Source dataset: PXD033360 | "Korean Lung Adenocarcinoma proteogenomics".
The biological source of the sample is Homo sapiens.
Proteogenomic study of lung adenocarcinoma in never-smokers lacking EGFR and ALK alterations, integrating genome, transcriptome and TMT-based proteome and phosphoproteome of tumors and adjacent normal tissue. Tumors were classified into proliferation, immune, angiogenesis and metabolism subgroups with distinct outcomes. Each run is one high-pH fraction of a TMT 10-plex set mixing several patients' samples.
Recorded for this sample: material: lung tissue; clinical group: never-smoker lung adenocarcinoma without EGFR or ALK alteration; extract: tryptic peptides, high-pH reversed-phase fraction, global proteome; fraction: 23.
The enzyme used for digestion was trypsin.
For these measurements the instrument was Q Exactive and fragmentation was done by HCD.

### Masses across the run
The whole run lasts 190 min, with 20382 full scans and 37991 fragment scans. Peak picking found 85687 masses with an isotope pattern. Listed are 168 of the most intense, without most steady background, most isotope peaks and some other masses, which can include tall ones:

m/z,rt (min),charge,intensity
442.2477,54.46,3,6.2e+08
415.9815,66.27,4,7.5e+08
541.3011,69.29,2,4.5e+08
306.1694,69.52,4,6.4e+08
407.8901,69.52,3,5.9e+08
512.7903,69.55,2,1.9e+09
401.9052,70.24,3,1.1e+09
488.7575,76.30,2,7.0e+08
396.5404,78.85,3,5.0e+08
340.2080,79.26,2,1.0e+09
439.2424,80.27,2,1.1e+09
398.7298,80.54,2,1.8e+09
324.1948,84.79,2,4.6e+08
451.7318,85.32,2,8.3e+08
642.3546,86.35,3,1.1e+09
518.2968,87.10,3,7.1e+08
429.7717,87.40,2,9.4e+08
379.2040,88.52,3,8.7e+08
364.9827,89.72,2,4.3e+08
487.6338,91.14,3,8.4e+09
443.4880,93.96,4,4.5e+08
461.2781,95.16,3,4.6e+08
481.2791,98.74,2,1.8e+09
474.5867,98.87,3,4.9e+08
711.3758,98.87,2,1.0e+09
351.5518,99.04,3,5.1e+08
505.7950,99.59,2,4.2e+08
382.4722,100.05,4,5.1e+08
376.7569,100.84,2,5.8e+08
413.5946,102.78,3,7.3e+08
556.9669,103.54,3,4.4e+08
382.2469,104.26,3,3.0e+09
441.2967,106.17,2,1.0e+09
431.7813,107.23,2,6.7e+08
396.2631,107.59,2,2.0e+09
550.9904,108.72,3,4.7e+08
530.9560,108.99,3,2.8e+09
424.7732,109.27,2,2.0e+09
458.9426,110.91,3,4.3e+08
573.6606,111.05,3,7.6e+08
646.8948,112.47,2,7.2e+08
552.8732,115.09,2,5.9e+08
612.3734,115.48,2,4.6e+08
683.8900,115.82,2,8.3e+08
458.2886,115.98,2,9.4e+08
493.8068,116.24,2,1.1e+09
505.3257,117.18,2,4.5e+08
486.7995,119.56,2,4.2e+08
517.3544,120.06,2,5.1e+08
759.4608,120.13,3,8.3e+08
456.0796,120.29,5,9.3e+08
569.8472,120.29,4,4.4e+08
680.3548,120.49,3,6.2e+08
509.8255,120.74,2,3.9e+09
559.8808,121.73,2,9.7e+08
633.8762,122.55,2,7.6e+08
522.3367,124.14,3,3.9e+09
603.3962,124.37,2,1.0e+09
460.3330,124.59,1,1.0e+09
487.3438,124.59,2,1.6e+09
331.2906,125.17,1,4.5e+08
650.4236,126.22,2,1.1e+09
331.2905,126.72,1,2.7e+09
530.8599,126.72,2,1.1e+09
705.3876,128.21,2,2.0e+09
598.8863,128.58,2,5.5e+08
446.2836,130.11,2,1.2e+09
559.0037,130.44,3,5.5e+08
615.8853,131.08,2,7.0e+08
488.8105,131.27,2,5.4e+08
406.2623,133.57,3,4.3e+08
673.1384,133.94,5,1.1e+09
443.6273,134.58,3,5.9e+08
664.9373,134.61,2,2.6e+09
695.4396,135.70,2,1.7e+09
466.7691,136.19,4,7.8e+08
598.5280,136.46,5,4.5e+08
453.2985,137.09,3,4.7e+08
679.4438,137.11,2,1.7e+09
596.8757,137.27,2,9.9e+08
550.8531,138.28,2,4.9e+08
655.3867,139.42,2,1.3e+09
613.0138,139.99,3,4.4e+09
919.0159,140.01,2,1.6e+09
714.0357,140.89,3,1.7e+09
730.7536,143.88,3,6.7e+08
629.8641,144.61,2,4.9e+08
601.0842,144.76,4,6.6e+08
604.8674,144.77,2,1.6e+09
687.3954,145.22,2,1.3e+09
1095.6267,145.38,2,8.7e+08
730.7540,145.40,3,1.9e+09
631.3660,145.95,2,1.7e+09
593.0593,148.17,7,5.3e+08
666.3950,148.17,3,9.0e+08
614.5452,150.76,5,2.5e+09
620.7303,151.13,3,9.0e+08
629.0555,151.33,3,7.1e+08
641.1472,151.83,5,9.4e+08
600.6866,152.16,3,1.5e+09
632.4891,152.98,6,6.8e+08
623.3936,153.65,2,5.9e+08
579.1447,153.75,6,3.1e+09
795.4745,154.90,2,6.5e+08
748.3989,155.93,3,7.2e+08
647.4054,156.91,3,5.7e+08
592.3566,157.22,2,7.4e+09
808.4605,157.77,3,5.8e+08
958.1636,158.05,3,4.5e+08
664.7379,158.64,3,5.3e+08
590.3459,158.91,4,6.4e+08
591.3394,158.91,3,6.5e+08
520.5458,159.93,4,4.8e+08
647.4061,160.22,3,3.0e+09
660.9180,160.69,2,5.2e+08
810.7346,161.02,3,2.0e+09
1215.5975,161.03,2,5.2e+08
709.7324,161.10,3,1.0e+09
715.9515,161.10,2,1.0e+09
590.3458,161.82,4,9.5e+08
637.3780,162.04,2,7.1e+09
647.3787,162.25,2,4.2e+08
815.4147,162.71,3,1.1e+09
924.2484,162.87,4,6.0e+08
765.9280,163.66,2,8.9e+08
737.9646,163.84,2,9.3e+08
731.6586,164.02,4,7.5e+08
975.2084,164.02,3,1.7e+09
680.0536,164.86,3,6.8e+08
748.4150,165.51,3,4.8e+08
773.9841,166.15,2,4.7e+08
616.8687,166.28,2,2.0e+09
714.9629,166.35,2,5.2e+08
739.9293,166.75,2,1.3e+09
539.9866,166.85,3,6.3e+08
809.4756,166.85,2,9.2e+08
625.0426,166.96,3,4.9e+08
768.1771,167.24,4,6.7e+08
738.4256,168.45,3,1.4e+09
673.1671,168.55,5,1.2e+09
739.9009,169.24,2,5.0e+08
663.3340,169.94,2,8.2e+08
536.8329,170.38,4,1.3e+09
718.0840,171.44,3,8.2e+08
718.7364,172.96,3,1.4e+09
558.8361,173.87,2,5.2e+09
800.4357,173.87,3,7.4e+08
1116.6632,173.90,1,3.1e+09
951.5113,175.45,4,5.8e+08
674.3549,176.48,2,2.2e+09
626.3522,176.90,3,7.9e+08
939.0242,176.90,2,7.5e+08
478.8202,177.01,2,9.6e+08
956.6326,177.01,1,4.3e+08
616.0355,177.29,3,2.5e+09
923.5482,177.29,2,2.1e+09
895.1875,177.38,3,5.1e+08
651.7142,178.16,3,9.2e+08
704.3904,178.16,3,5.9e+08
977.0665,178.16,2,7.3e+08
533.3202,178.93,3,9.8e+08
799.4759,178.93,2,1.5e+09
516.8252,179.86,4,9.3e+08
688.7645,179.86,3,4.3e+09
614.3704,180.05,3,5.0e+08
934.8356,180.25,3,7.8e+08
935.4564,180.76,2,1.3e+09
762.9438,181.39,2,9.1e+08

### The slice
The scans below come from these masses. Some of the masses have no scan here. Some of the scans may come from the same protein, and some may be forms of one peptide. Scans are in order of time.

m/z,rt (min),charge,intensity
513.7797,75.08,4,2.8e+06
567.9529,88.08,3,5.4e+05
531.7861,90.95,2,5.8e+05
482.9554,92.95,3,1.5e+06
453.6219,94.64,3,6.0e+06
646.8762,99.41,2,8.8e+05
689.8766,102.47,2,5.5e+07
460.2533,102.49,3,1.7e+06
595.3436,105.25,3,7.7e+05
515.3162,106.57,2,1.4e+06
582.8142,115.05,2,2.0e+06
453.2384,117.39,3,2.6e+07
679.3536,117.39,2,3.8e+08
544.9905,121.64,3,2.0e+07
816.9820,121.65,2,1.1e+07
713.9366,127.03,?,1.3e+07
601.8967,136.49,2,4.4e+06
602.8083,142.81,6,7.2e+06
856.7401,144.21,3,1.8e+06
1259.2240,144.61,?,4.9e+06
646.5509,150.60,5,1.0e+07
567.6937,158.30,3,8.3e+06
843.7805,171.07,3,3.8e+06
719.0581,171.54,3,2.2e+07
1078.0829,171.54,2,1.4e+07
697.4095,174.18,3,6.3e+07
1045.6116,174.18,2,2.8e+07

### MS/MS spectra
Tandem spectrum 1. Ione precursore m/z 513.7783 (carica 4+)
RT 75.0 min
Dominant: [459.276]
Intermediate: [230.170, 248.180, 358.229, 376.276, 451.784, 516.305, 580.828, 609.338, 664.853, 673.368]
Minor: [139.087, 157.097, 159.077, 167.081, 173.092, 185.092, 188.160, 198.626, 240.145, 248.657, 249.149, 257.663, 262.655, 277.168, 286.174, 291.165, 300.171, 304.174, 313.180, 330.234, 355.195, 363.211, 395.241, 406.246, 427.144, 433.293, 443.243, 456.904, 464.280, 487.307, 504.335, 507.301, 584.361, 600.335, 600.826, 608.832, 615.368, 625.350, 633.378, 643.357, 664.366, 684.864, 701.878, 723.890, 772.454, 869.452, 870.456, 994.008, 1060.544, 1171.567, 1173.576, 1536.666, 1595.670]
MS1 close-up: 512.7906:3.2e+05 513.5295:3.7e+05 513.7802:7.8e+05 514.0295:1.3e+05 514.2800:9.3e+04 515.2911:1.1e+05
Peptide call: (tmt)-QM(ox)TTQGEELREQK(tmt) (90%)
Source protein: Golgin subfamily A member 4 (GOLGA4, Q13439)
Peak assignments:
mz,ion
609.338,y8^2
230.170,tag ion
664.853,y9-17^2
451.784,y5^2
516.305,y6^2
358.229,b1
673.368,y9^2
580.828,y7^2
376.276,y1
633.378,y3
723.890,y10^2
504.335,y2
643.357,b4-64
330.234,a1
615.368,y3-18
487.307,y2-17
395.241,y4^2
664.366,y9-18^2
600.335,y8-18^2
507.301,y6-18^2
772.454,y4-17
600.826,y8-17^2

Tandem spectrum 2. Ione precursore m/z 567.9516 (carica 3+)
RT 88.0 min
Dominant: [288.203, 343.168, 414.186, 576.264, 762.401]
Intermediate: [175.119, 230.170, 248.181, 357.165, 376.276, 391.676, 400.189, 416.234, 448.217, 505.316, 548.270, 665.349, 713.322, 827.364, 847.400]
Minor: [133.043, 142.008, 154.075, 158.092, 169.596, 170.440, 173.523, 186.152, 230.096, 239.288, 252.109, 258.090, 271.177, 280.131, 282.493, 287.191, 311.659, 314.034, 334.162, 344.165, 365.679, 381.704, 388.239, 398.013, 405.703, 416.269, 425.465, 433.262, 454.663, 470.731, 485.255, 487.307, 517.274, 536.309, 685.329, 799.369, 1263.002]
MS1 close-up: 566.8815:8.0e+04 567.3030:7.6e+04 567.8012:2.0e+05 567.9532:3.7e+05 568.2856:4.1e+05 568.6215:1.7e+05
Peptide call: (tmt)-GEC(cam)HNIPC(cam)EK(tmt) (99%)
Source protein: Pyrin and HIN domain-containing protein 1 (PYHIN1, Q6K0P9)
Peak assignments:
mz,ion
762.401,y4
414.186,b5^2
576.264,b3
230.170,tag ion
357.165,b4^2
376.276,y1
665.349,y3
505.316,y2
416.234,b2
548.270,a3
713.322,b4
827.364,b5
381.704,y4^2
685.329,a4
252.109,internal-HN
388.239,a2
799.369,a5
287.191,b1
258.090,internal-PC(cam)
470.731,b6^2
487.307,y2-18
230.096,internal-PC(cam)-28
133.043,imm. C(cam)

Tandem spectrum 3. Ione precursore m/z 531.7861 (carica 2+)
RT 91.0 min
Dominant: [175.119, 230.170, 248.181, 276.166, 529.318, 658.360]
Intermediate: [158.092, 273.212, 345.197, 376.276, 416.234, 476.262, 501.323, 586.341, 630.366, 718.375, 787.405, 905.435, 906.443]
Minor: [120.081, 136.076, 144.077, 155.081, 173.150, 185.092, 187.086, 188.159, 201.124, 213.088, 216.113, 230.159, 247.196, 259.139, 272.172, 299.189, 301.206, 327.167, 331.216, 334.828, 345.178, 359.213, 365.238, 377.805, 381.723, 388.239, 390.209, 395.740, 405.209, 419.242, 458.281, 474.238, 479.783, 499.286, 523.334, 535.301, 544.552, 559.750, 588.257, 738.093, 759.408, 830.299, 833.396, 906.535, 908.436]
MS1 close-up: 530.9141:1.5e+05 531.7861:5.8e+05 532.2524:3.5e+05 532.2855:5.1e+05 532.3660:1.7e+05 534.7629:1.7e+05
Peptide call: (tmt)-DALEETR (95%)
Source protein: Dedicator of cytokinesis protein 10 (DOCK10, Q96BY6)
Peak assignments:
mz,ion
230.170,tag ion
276.166,y2
175.119,y1
658.360,b4
529.318,b3
718.375,y6
787.405,b5
345.197,b1
416.234,b2
158.092,y1-17
501.323,a3
630.366,a4
759.408,a5
388.239,a2
405.209,y3
259.139,y2-17

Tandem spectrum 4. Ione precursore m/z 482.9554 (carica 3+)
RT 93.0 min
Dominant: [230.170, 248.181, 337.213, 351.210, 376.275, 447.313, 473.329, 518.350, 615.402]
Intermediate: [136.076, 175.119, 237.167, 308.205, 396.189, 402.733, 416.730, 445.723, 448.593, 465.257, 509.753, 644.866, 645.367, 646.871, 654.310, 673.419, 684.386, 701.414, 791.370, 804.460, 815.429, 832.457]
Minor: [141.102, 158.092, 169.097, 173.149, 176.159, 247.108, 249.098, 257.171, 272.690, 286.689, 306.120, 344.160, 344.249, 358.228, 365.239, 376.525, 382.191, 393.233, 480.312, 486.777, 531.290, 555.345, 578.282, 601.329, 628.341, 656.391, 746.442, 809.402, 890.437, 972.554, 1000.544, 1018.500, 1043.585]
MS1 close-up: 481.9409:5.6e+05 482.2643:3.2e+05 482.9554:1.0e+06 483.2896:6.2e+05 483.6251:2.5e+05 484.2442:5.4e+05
Peptide call: (tmt)-RVSEMPAAK(tmt) (99%)
Source protein: General transcription factor IIF subunit 1 (GTF2F1, P35269)
Peak assignments:
mz,ion
230.170,tag ion
376.275,y1
615.402,y4
447.313,y2
351.210,b4^2
518.350,y3
701.414,b4
684.386,b4-17
308.205,y4^2
416.730,b5^2
465.257,b6^2
832.457,b5
804.460,a5
673.419,a4
815.429,b5-17
141.102,internal-PA-28
555.345,b3-17
169.097,internal-PA
286.689,b3^2
746.442,y5
1000.544,b7
972.554,a7

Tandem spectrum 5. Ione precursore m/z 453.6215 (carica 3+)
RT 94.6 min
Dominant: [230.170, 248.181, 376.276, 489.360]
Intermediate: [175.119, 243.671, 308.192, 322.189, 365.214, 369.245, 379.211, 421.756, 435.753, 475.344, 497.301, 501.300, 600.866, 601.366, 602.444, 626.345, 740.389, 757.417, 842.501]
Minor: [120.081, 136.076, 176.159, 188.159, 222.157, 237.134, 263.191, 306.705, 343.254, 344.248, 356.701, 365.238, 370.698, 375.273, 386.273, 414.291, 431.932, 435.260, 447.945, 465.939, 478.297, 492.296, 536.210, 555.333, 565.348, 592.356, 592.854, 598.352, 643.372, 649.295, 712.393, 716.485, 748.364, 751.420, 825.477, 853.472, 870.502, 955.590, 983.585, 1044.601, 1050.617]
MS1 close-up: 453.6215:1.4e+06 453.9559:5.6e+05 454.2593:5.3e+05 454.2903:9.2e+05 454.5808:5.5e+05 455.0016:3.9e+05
Peptide call: (tmt)-RQENLLK(tmt) (98%)
Source protein: Golgin subfamily A member 4 (GOLGA4, Q13439)
Peak assignments:
mz,ion
376.276,y1
230.170,tag ion
489.360,y2
379.211,b4^2
740.389,b4-17
322.189,b3^2
626.345,b3-17
497.301,b2-17
602.444,y3
435.753,b5^2
757.417,b4
842.501,a5
492.296,b6^2
716.485,y4
447.945,parent-17^3
386.273,b1
853.472,b5-17
870.502,b5
478.297,y6-18^2
955.590,a6
643.372,b3
370.698,b4-17^2
983.585,b6

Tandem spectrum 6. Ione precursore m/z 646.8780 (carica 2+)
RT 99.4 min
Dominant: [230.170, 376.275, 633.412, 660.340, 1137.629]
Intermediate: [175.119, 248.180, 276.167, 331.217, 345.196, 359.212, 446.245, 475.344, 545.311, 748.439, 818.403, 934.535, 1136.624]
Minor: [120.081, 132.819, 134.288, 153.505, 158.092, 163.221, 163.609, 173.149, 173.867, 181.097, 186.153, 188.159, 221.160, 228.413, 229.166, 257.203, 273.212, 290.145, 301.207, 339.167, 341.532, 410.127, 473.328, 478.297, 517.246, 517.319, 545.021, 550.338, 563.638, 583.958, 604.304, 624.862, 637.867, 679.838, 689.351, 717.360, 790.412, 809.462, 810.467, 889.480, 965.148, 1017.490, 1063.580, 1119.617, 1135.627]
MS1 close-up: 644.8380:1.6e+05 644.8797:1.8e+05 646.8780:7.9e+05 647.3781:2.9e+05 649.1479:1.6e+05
Peptide call: (tmt)-ESVDGTVK(tmt) (99%)
Source protein: Tenascin (TNC, P24821)
Peak assignments:
mz,ion
230.170,tag ion
660.340,b4
633.412,y4
376.275,y1
359.212,b1
446.245,b2
331.217,a1
818.403,b6
934.535,y7
748.439,y5
475.344,y2
545.311,b3
517.319,a3
717.360,b5
637.867,parent-18^2
790.412,a6

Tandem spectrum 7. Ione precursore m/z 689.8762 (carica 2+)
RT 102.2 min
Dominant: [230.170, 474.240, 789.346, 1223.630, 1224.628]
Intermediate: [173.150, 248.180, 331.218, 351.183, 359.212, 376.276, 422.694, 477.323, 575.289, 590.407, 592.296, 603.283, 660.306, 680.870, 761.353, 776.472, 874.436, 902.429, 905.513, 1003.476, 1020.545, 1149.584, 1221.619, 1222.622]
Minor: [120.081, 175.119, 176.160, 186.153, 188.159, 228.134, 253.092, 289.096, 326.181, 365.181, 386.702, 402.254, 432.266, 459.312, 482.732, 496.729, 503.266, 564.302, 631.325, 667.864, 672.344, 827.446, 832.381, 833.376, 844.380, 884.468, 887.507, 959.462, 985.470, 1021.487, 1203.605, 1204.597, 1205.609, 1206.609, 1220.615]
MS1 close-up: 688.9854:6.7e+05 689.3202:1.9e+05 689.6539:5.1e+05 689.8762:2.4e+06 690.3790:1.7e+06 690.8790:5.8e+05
Peptide call: (tmt)-EDEGEITK(tmt) (99%)
Source protein: Tenascin (TNC, P24821)
Peak assignments:
mz,ion
230.170,tag ion
474.240,b2
789.346,b5
477.323,y2
376.276,y1
776.472,y5
905.513,y6
902.429,b6
590.407,y3
603.283,b3
761.353,a5
331.218,a1
359.212,b1
1020.545,y7
680.870,parent-18^2
660.306,b4
575.289,a3
1003.476,b7
874.436,a6
887.507,y6-18
459.312,y2-18
985.470,b7-18

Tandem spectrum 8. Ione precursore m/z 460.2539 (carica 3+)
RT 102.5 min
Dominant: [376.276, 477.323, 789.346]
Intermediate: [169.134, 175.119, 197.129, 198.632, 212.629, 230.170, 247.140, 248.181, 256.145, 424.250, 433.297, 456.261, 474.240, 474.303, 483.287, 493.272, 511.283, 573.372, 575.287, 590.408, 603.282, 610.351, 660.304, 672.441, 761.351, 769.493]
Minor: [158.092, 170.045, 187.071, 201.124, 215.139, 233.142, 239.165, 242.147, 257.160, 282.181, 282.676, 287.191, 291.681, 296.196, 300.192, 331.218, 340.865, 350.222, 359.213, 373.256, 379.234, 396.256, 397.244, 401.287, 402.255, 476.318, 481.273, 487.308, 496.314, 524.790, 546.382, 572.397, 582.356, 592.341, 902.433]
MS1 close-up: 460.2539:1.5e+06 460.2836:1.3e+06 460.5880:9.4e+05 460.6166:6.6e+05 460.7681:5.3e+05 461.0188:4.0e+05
Same neutral mass as scan 7, at another charge and at about the same time. Recurring here: scan 7's b2, b3, b4, b5, b6, y1, y2 and y3.
Peptide call: (tmt)-EDEGEITK(tmt) (99%)
Source protein: Tenascin (TNC, P24821)
Peak assignments:
mz,ion
477.323,y2
789.346,b5
376.276,y1
474.240,b2
660.304,b4
761.351,a5
230.170,tag ion
603.282,b3
197.129,internal-IT-18
590.408,y3
575.287,a3
359.213,b1
287.191,y3-17^2
331.218,a1
187.071,internal-EG
572.397,y3-18
239.165,y2^2
902.433,b6
215.139,internal-IT

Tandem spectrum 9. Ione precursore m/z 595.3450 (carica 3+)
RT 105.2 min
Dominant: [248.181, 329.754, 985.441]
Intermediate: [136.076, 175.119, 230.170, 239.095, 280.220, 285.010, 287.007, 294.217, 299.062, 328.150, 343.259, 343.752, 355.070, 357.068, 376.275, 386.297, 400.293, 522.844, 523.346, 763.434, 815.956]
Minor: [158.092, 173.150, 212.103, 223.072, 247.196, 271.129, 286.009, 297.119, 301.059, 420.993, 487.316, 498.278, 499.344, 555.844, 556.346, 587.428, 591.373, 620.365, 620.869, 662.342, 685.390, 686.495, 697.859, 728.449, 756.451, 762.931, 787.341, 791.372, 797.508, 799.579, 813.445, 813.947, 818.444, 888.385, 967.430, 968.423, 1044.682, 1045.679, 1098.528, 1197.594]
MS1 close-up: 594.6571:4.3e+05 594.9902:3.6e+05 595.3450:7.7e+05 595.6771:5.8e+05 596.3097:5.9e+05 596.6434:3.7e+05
Peptide call: (tmt)-K(tmt)VIPTTC(cam)TYSR (99%)
Source protein: WD repeat-containing protein 70 (WDR70, Q9NW82)
Peak assignments:
mz,ion
985.441,y8
343.752,b2^2
230.170,tag ion
400.293,b3^2
294.217,b1^2
175.119,y1
136.076,imm. Y
499.344,b5^2
1098.528,y9
587.428,b1
158.092,y1-17
968.423,y8-17
1197.594,y10
799.579,b3
686.495,b2
967.430,y8-18
787.341,y6
888.385,y7

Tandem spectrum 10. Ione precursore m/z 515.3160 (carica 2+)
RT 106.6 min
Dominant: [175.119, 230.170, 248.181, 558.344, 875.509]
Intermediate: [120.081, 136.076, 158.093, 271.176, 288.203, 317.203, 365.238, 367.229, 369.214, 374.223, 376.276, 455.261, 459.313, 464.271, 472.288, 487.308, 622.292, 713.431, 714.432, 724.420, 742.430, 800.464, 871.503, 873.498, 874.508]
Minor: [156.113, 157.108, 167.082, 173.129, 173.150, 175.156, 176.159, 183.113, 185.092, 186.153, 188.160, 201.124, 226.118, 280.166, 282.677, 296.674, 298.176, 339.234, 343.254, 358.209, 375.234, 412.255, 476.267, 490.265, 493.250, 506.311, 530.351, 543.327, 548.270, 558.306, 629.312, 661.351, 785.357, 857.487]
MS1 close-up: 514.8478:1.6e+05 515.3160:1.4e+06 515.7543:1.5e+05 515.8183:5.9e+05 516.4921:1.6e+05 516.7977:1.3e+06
Peptide call: (tmt)-SGLAPSIR (99%)
Source protein: Tenascin (TNC, P24821)
Peak assignments:
mz,ion
230.170,tag ion
175.119,y1
558.344,b4
487.308,b3
288.203,y2
742.430,b6
455.261,y4-17
158.093,y1-17
459.313,a3
374.223,b2
714.432,a6
724.420,b6-18
369.214,internal-LAPS
317.203,b1
713.431,y7
271.176,y2-17
472.288,y4
506.311,parent-18^2
530.351,a4
185.092,internal-PS
543.327,y5
358.209,y3-17
375.234,y3
173.129,internal-SI-28
298.176,internal-PSI
167.082,internal-PS-18
280.166,internal-PSI-18
201.124,internal-SI
157.108,y1-18
183.113,internal-SI-18

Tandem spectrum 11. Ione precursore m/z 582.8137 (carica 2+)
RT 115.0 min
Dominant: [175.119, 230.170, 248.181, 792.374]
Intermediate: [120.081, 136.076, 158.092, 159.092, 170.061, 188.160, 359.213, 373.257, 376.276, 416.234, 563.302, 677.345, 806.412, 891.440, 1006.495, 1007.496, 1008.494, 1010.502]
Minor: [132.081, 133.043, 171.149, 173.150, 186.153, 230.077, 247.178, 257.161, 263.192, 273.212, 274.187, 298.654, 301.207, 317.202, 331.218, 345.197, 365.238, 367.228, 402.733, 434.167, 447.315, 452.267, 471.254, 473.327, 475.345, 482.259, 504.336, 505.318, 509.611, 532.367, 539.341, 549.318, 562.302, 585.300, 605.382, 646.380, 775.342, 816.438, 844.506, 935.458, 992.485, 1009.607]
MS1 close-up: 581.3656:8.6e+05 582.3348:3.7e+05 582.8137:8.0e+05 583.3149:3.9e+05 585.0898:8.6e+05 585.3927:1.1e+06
Peptide call: (tmt)-EGFNDVVR (99%)
Source protein: Glutamyl-tRNA(Gln) amidotransferase subunit A, mitochondrial (QRSL1, Q9H0R6)
Peak assignments:
mz,ion
230.170,tag ion
792.374,b5
175.119,y1
373.257,y3
359.213,b1
120.081,imm. F
891.440,b6
806.412,y7
563.302,b3
677.345,b4
158.092,y1-17
416.234,b2
257.161,y2-17
331.218,a1
585.300,y5-17
274.187,y2
434.167,internal-GFND
775.342,b5-17
230.077,internal-ND
471.254,y4-17

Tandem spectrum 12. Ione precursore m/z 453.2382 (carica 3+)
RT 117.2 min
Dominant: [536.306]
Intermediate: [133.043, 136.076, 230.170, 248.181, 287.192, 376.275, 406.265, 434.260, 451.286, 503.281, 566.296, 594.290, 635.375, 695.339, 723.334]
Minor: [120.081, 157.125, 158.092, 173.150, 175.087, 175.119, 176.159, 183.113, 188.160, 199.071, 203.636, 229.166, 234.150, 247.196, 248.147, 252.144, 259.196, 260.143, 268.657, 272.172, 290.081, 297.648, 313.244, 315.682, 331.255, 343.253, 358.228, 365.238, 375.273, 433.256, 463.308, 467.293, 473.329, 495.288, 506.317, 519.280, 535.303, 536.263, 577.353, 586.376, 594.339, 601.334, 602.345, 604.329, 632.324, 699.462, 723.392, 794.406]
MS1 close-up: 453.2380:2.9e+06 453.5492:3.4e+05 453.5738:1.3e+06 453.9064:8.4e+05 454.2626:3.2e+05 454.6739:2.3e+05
Peptide call: (tmt)-GFC(cam)EVC(cam)K(tmt) (99%)
Source protein: Prosaposin (PSAP, P07602)
Peak assignments:
mz,ion
536.306,y2
376.275,y1
723.334,b4
434.260,b2
594.290,b3
230.170,tag ion
695.339,a4
566.296,a3
406.265,a2
287.192,b1
635.375,y3
133.043,imm. C(cam)
268.657,y2^2
120.081,imm. F
259.196,a1
519.280,y2-17
290.081,internal-C(cam)E
536.263,y6^2
260.143,y2-17^2

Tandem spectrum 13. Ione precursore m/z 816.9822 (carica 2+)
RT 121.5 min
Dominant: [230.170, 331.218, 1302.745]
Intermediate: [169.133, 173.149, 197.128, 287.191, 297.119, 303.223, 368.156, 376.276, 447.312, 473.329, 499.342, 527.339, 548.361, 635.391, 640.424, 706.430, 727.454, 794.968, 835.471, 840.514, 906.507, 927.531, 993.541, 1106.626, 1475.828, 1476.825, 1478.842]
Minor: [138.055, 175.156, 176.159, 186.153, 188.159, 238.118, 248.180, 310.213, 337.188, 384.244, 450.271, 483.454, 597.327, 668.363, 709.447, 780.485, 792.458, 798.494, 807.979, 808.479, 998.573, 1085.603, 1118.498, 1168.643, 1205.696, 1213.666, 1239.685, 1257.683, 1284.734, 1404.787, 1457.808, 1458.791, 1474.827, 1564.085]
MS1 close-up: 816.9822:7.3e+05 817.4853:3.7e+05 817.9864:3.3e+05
Peptide call: (tmt)-TPVLSAEASTAK(tmt) (99%)
Source protein: Tenascin (TNC, P24821)
Peak assignments:
mz,ion
230.170,tag ion
331.218,b1
1302.745,y11
303.223,a1
376.276,y1
993.541,y8
527.339,b3
706.430,y5
635.391,y4
447.312,y2
640.424,b4
1106.626,y9
197.128,internal-PV
548.361,y3
499.342,a3
835.471,y6
906.507,y7
927.531,b7
727.454,b5
169.133,internal-PV-28
1284.734,y11-18
808.479,parent-18^2+i
310.213,internal-PVL
798.494,b6
998.573,b8
807.979,parent-18^2
1085.603,b9
1257.683,b11
1168.643,b10-18
1205.696,y10
597.327,internal-PVLSAE
780.485,b6-18
709.447,b5-18
1239.685,b11-18

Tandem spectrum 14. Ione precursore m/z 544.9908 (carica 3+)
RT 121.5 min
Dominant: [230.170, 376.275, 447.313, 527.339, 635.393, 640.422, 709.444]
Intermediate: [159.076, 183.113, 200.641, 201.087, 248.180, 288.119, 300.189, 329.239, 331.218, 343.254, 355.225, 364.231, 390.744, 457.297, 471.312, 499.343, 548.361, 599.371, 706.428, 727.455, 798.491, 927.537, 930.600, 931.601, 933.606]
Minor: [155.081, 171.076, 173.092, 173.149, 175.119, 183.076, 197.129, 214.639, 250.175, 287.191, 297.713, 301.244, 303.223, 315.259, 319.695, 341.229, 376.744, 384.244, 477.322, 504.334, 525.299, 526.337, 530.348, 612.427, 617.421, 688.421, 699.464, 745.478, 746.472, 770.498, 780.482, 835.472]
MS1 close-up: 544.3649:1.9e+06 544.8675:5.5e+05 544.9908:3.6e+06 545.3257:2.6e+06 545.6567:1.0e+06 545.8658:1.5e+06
The same neutral mass as scan 13, in a different charge state and at about the same time. The peaks in common include scan 13's b6, b7, y1, y2, y3, y4, y5 and y6.
Peptide call: (tmt)-TPVLSAEASTAK(tmt) (99%)
Source protein: Tenascin (TNC, P24821)
Peak assignments:
mz,ion
527.339,b3
376.275,y1
230.170,tag ion
447.313,y2
640.422,b4
709.444,b5-18
635.393,y4
727.455,b5
331.218,b1
548.361,y3
798.491,b6
706.428,y5
201.087,internal-AE
927.537,b7
159.076,internal-SA
499.343,a3
288.119,internal-SAE
300.189,internal-VLS
173.092,internal-TA
612.427,a4
303.223,a1
780.482,b6-18
183.076,internal-AE-18
770.498,a6
835.472,y6
530.348,y3-18
197.129,internal-PV
688.421,y5-18
699.464,a5
155.081,internal-TA-18

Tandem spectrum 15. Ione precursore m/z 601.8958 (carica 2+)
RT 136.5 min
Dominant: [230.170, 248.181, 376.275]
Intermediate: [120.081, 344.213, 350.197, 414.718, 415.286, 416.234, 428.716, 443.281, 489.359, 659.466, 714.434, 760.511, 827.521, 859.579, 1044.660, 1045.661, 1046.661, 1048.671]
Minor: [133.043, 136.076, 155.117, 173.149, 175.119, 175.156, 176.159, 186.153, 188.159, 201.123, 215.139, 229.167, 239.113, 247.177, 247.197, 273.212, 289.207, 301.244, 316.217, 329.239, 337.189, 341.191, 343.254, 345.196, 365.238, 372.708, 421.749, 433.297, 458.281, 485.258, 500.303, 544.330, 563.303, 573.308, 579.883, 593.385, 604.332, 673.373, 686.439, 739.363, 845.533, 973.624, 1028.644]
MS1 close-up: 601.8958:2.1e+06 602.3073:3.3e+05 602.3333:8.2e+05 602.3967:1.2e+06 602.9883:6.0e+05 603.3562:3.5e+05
Peptide call: (tmt)-NVTGLLK(tmt) (65%); or none of these (35%)
Source protein: Dedicator of cytokinesis protein 10 (DOCK10, Q96BY6), if the peptide is right
Peak assignments:
mz,ion
230.170,tag ion
376.275,y1
344.213,b1
489.359,y2
760.511,y5
714.434,b5
443.281,b2
415.286,a2
659.466,y4
827.521,b6
859.579,y6
316.217,a1
544.330,b3
593.385,parent-17^2
686.439,a5

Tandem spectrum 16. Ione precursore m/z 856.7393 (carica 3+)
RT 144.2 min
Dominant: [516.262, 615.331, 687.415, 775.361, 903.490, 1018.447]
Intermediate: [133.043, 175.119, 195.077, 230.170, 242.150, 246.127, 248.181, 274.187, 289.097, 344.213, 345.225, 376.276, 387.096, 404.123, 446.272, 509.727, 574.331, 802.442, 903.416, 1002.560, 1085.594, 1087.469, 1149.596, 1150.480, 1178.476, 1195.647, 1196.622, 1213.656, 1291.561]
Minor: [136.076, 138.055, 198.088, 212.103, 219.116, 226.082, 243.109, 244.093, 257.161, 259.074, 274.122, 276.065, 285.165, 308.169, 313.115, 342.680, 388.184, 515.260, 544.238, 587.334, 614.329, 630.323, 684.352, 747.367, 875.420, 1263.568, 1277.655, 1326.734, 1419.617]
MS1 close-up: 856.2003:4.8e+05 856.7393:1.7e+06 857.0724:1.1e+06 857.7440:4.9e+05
Peptide call: (tmt)-NGDVC(cam)QDC(cam)IQM(ox)VTDIQTAVR (99%)
Source protein: Prosaposin (PSAP, P07602)
Peak assignments:
mz,ion
615.331,b4
516.262,b3
903.490,y8
687.415,y6
1018.447,b7
775.361,b5
1178.476,b8
1002.560,y9
175.119,y1
1085.594,y10-64
230.170,tag ion
133.043,imm. C(cam)
802.442,y7
1213.656,y11-64
574.331,y5
446.272,y4
404.123,internal-C(cam)QD
903.416,b6
1150.480,a8
344.213,b1
289.097,internal-C(cam)Q
345.225,y3
242.150,internal-IQ
246.127,internal-C(cam)I-28
274.187,y2
1291.561,b9
1149.596,y10
276.065,internal-DC(cam)
244.093,internal-QD
747.367,a5
1419.617,b10
1263.568,a9
257.161,y2-17
1326.734,y12-64
875.420,a6
630.323,y11-18^2
1277.655,y11
587.334,a4
274.122,internal-C(cam)I

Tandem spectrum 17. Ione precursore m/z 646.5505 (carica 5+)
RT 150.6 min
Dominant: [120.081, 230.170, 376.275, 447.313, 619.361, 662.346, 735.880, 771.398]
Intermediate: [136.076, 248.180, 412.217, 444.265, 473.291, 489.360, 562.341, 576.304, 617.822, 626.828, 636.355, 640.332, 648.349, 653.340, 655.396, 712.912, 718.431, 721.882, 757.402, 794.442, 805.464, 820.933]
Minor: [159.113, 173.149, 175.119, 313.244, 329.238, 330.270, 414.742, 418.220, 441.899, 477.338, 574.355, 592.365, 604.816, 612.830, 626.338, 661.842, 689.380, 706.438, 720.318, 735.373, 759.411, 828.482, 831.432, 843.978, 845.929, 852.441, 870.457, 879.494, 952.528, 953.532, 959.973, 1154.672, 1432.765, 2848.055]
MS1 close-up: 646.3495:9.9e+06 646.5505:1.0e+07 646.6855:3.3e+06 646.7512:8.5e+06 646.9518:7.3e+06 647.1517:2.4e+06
Peptide call: (tmt)-VDLRDHGETAFAVYDK(tmt)FSVGDAK(tmt) selected as M+1 (99%)
Source protein: Tenascin (TNC, P24821)
Peak assignments:
mz,ion
771.398,b12^2
662.346,b10^2
735.880,b11^2
230.170,tag ion
447.313,y2
619.361,y4
120.081,imm. F
376.275,y1
794.442,y10^2
444.265,b2
136.076,imm. Y
626.828,b9^2
636.355,internal-YDK(tmt)
655.396,y8^2
617.822,b9-18^2
718.431,y5
576.304,b8^2
562.341,y3
712.912,y9^2
820.933,b13^2
805.464,y6
653.340,b10-18^2
473.291,internal-DK(tmt)
592.365,internal-K(tmt)FS
418.220,b9^3
843.978,y11^2
953.532,y7+i
574.355,internal-K(tmt)FS-18
759.411,b16^3
828.482,b5
952.528,y7
959.973,b15^2
329.238,b1
879.494,y12^2
441.899,b10^3
870.457,b19^3
414.742,b5^2

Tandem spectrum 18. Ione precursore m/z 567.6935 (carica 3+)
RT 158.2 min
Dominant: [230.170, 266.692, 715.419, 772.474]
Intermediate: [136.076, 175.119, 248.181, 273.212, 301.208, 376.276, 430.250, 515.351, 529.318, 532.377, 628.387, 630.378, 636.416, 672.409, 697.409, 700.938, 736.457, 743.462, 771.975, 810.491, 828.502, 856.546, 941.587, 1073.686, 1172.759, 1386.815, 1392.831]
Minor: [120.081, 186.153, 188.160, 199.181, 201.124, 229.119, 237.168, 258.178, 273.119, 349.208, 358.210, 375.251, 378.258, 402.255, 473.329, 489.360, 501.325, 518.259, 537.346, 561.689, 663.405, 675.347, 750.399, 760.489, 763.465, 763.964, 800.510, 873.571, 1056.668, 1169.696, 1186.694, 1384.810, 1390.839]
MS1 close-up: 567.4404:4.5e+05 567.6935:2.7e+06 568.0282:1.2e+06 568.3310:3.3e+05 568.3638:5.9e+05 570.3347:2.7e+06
Peptide call: (tmt)-AEVVSLLLDRK(tmt) (99%)
Source protein: Ankyrin repeat and KH domain-containing protein 1 (ANKHD1, Q8IWZ3)
Peak assignments:
mz,ion
230.170,tag ion
266.692,y2^2
715.419,b5
376.276,y1
430.250,b2
529.318,b3
630.378,y3-17
628.387,b4
697.409,b5-18
743.462,y4-17
828.502,b6
810.491,b6-18
532.377,y2
636.416,y9^2
1073.686,y7
515.351,y2-17
700.938,y10^2
301.208,b1
941.587,b7
273.212,a1
1172.759,y8
856.546,y5-17
1169.696,b9
402.255,a2
201.124,internal-SL
501.325,a3
873.571,y5
1056.668,y7-17
760.489,y4
663.405,b10^2
537.346,y7^2
258.178,y2-17^2
229.119,internal-EV
561.689,parent-18^3
800.510,a6

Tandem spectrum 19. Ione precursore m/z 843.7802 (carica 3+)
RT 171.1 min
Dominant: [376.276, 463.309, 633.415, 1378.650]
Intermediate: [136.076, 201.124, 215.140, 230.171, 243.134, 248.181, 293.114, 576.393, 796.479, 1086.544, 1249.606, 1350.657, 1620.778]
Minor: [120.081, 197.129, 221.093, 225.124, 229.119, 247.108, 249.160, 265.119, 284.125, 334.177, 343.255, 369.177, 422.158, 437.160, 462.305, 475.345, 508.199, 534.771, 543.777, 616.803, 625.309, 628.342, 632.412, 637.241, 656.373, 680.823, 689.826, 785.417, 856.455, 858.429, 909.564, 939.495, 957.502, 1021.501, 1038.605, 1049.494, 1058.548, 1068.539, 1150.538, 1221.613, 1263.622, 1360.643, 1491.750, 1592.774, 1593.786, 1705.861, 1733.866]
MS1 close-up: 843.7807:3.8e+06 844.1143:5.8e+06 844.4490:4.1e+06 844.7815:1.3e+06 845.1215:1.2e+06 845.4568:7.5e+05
Peptide call: DITGLREATEYEIELYGISK(tmt) (99%)
Source protein: Tenascin (TNC, P24821)
Peak assignments:
mz,ion
463.309,y2
633.415,y4
1378.650,b12
376.276,y1
136.076,imm. Y
1086.544,b10
796.479,y5
230.171,tag ion
576.393,y3
1249.606,b11
293.114,internal-EY
1350.657,a12
243.134,internal-EI
1620.778,b14
201.124,a2
215.140,internal-IT
909.564,y6
957.502,b9
1593.786,a14+i
265.119,internal-EY-28
229.119,b2
1592.774,a14
856.455,b8
197.129,internal-IT-18
1058.548,a10
534.771,b10-18^2
858.429,b15-18^2
656.373,b6
1038.605,y7
689.826,b12^2
225.124,internal-EI-18
543.777,b10^2
1068.539,b10-18
625.309,b11^2
1733.866,b15
939.495,b9-18
1221.613,a11
785.417,b7
680.823,b12-18^2
1705.861,a15
369.177,b4-18
221.093,internal-YG
1360.643,b12-18
422.158,internal-EYE
334.177,internal-LYG

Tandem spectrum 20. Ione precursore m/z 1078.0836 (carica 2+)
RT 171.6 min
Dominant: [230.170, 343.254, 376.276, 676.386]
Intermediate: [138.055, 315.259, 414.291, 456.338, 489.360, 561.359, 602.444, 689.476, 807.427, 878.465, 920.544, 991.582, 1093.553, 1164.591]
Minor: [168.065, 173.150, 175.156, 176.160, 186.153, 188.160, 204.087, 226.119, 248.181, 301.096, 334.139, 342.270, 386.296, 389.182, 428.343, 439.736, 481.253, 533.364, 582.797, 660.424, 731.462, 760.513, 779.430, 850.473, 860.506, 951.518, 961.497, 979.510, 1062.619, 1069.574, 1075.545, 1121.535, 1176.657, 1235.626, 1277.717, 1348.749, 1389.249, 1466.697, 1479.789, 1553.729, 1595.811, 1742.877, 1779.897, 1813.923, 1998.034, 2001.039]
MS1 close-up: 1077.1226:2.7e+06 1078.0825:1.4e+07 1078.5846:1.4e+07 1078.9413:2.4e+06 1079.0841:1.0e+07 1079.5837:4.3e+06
Peptide call: (tmt)-LAFDMATNAAC(cam)ASLLK(tmt) (99%)
Source protein: Osteoclast-stimulating factor 1 (OSTF1, Q92882)
Peak assignments:
mz,ion
230.170,tag ion
676.386,b4
376.276,y1
343.254,b1
414.291,b2
315.259,a1
489.360,y2
807.427,b5
689.476,y4
878.465,b6
920.544,y6
1093.553,b8
602.444,y3
1164.591,b9
991.582,y7
561.359,b3
760.513,y5
1348.749,y11
1277.717,y10
1235.626,b10
979.510,b7
1062.619,y8
386.296,a2
1479.789,y12
1176.657,y9
533.364,a3
1069.574,parent-17^2
1466.697,b12
850.473,a6
1779.897,b15
334.139,internal-AFD
1075.545,b8-18
779.430,a5
961.497,b7-18
951.518,a7
1553.729,b13

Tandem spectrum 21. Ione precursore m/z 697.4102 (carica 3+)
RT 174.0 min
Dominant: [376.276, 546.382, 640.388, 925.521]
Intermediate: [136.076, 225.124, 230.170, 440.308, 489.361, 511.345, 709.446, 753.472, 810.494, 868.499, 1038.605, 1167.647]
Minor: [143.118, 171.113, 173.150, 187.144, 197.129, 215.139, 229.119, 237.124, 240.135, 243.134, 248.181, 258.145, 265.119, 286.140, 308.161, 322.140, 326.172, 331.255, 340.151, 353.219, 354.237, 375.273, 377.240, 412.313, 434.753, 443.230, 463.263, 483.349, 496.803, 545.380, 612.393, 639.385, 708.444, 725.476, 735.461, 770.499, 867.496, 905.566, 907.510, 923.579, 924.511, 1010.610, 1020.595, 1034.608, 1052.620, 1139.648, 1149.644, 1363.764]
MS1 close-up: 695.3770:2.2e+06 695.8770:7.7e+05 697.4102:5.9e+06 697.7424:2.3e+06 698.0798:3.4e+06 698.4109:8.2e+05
Peptide call: (tmt)-PLAEIDGIELTYGIK(tmt) (99%)
Source protein: Tenascin (TNC, P24821)
Peak assignments:
mz,ion
925.521,b7
546.382,y3
376.276,y1
640.388,b4
868.499,b6
709.446,y4
230.170,tag ion
1167.647,b9
489.361,y2
1038.605,b8
511.345,b3
810.494,y5
753.472,b5
440.308,b2
136.076,imm. Y
225.124,internal-EI-18
237.124,internal-TY-28
1010.610,a8
215.139,internal-LT
197.129,internal-LT-18
923.579,y6
612.393,a4
143.118,internal-GI-28
229.119,internal-ID
412.313,a2
243.134,internal-EI
286.140,internal-IDG
1363.764,b11-18
265.119,internal-TY
1052.620,y7
725.476,a5
735.461,b5-18
322.140,internal-TYG
171.113,internal-GI
1139.648,a9
483.349,a3
1020.595,b8-18
1149.644,b9-18
187.144,internal-LT-28
907.510,b7-18
905.566,y6-18
1034.608,y7-18

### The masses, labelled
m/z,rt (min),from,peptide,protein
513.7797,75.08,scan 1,(tmt)-QM(ox)TTQGEELREQK(tmt),GOLGA4
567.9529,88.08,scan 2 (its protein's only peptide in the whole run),(tmt)-GEC(cam)HNIPC(cam)EK(tmt),PYHIN1 (rests on one peptide)
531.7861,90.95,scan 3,(tmt)-DALEETR,DOCK10
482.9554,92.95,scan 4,(tmt)-RVSEMPAAK(tmt),GTF2F1
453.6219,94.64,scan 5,(tmt)-RQENLLK(tmt),GOLGA4
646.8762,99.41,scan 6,(tmt)-ESVDGTVK(tmt),TNC
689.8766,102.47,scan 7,(tmt)-EDEGEITK(tmt),TNC
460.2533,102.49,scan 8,(tmt)-EDEGEITK(tmt),TNC
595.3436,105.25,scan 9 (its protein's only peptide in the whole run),(tmt)-K(tmt)VIPTTC(cam)TYSR,WDR70 (rests on one peptide)
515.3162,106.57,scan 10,(tmt)-SGLAPSIR,TNC
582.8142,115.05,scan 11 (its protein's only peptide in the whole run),(tmt)-EGFNDVVR,QRSL1 (rests on one peptide)
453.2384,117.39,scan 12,(tmt)-GFC(cam)EVC(cam)K(tmt),PSAP
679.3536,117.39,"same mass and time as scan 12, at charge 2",(tmt)-GFC(cam)EVC(cam)K(tmt),PSAP
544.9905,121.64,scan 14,(tmt)-TPVLSAEASTAK(tmt),TNC
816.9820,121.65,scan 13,(tmt)-TPVLSAEASTAK(tmt),TNC
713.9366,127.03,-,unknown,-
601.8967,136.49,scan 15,(tmt)-NVTGLLK(tmt) (uncertain),"DOCK10, if the peptide is right"
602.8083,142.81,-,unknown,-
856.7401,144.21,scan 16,(tmt)-NGDVC(cam)QDC(cam)IQM(ox)VTDIQTAVR,PSAP
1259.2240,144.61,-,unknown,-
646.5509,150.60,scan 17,(tmt)-VDLRDHGETAFAVYDK(tmt)FSVGDAK(tmt) selected as M+1,TNC
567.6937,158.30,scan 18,(tmt)-AEVVSLLLDRK(tmt),ANKHD1
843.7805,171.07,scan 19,DITGLREATEYEIELYGISK(tmt),TNC
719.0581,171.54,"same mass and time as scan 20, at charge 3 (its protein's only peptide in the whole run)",(tmt)-LAFDMATNAAC(cam)ASLLK(tmt),OSTF1 (rests on one peptide)
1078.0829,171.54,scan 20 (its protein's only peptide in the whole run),(tmt)-LAFDMATNAAC(cam)ASLLK(tmt),OSTF1 (rests on one peptide)
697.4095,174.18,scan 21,(tmt)-PLAEIDGIELTYGIK(tmt),TNC
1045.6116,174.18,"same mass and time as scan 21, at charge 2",(tmt)-PLAEIDGIELTYGIK(tmt),TNC

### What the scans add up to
- Scans 1 and 5: 2 peptides of Golgin subfamily A member 4 (GOLGA4, Q13439). These scans cover residues 290-296 and 393-405 of its 2230 residues.
- Scans 6, 7, 8, 10, 13, 14, 17, 19 and 21: 7 peptides of Tenascin (TNC, P24821). These scans cover residues 752-759, 826-840, 1426-1437, 1509-1516, 1676-1695, 1922-1929 and 2074-2096 of its 2201 residues.
- Scans 12 and 16: 2 peptides of Prosaposin (PSAP, P07602). These scans cover residues 194-213 and 407-413 of its 524 residues.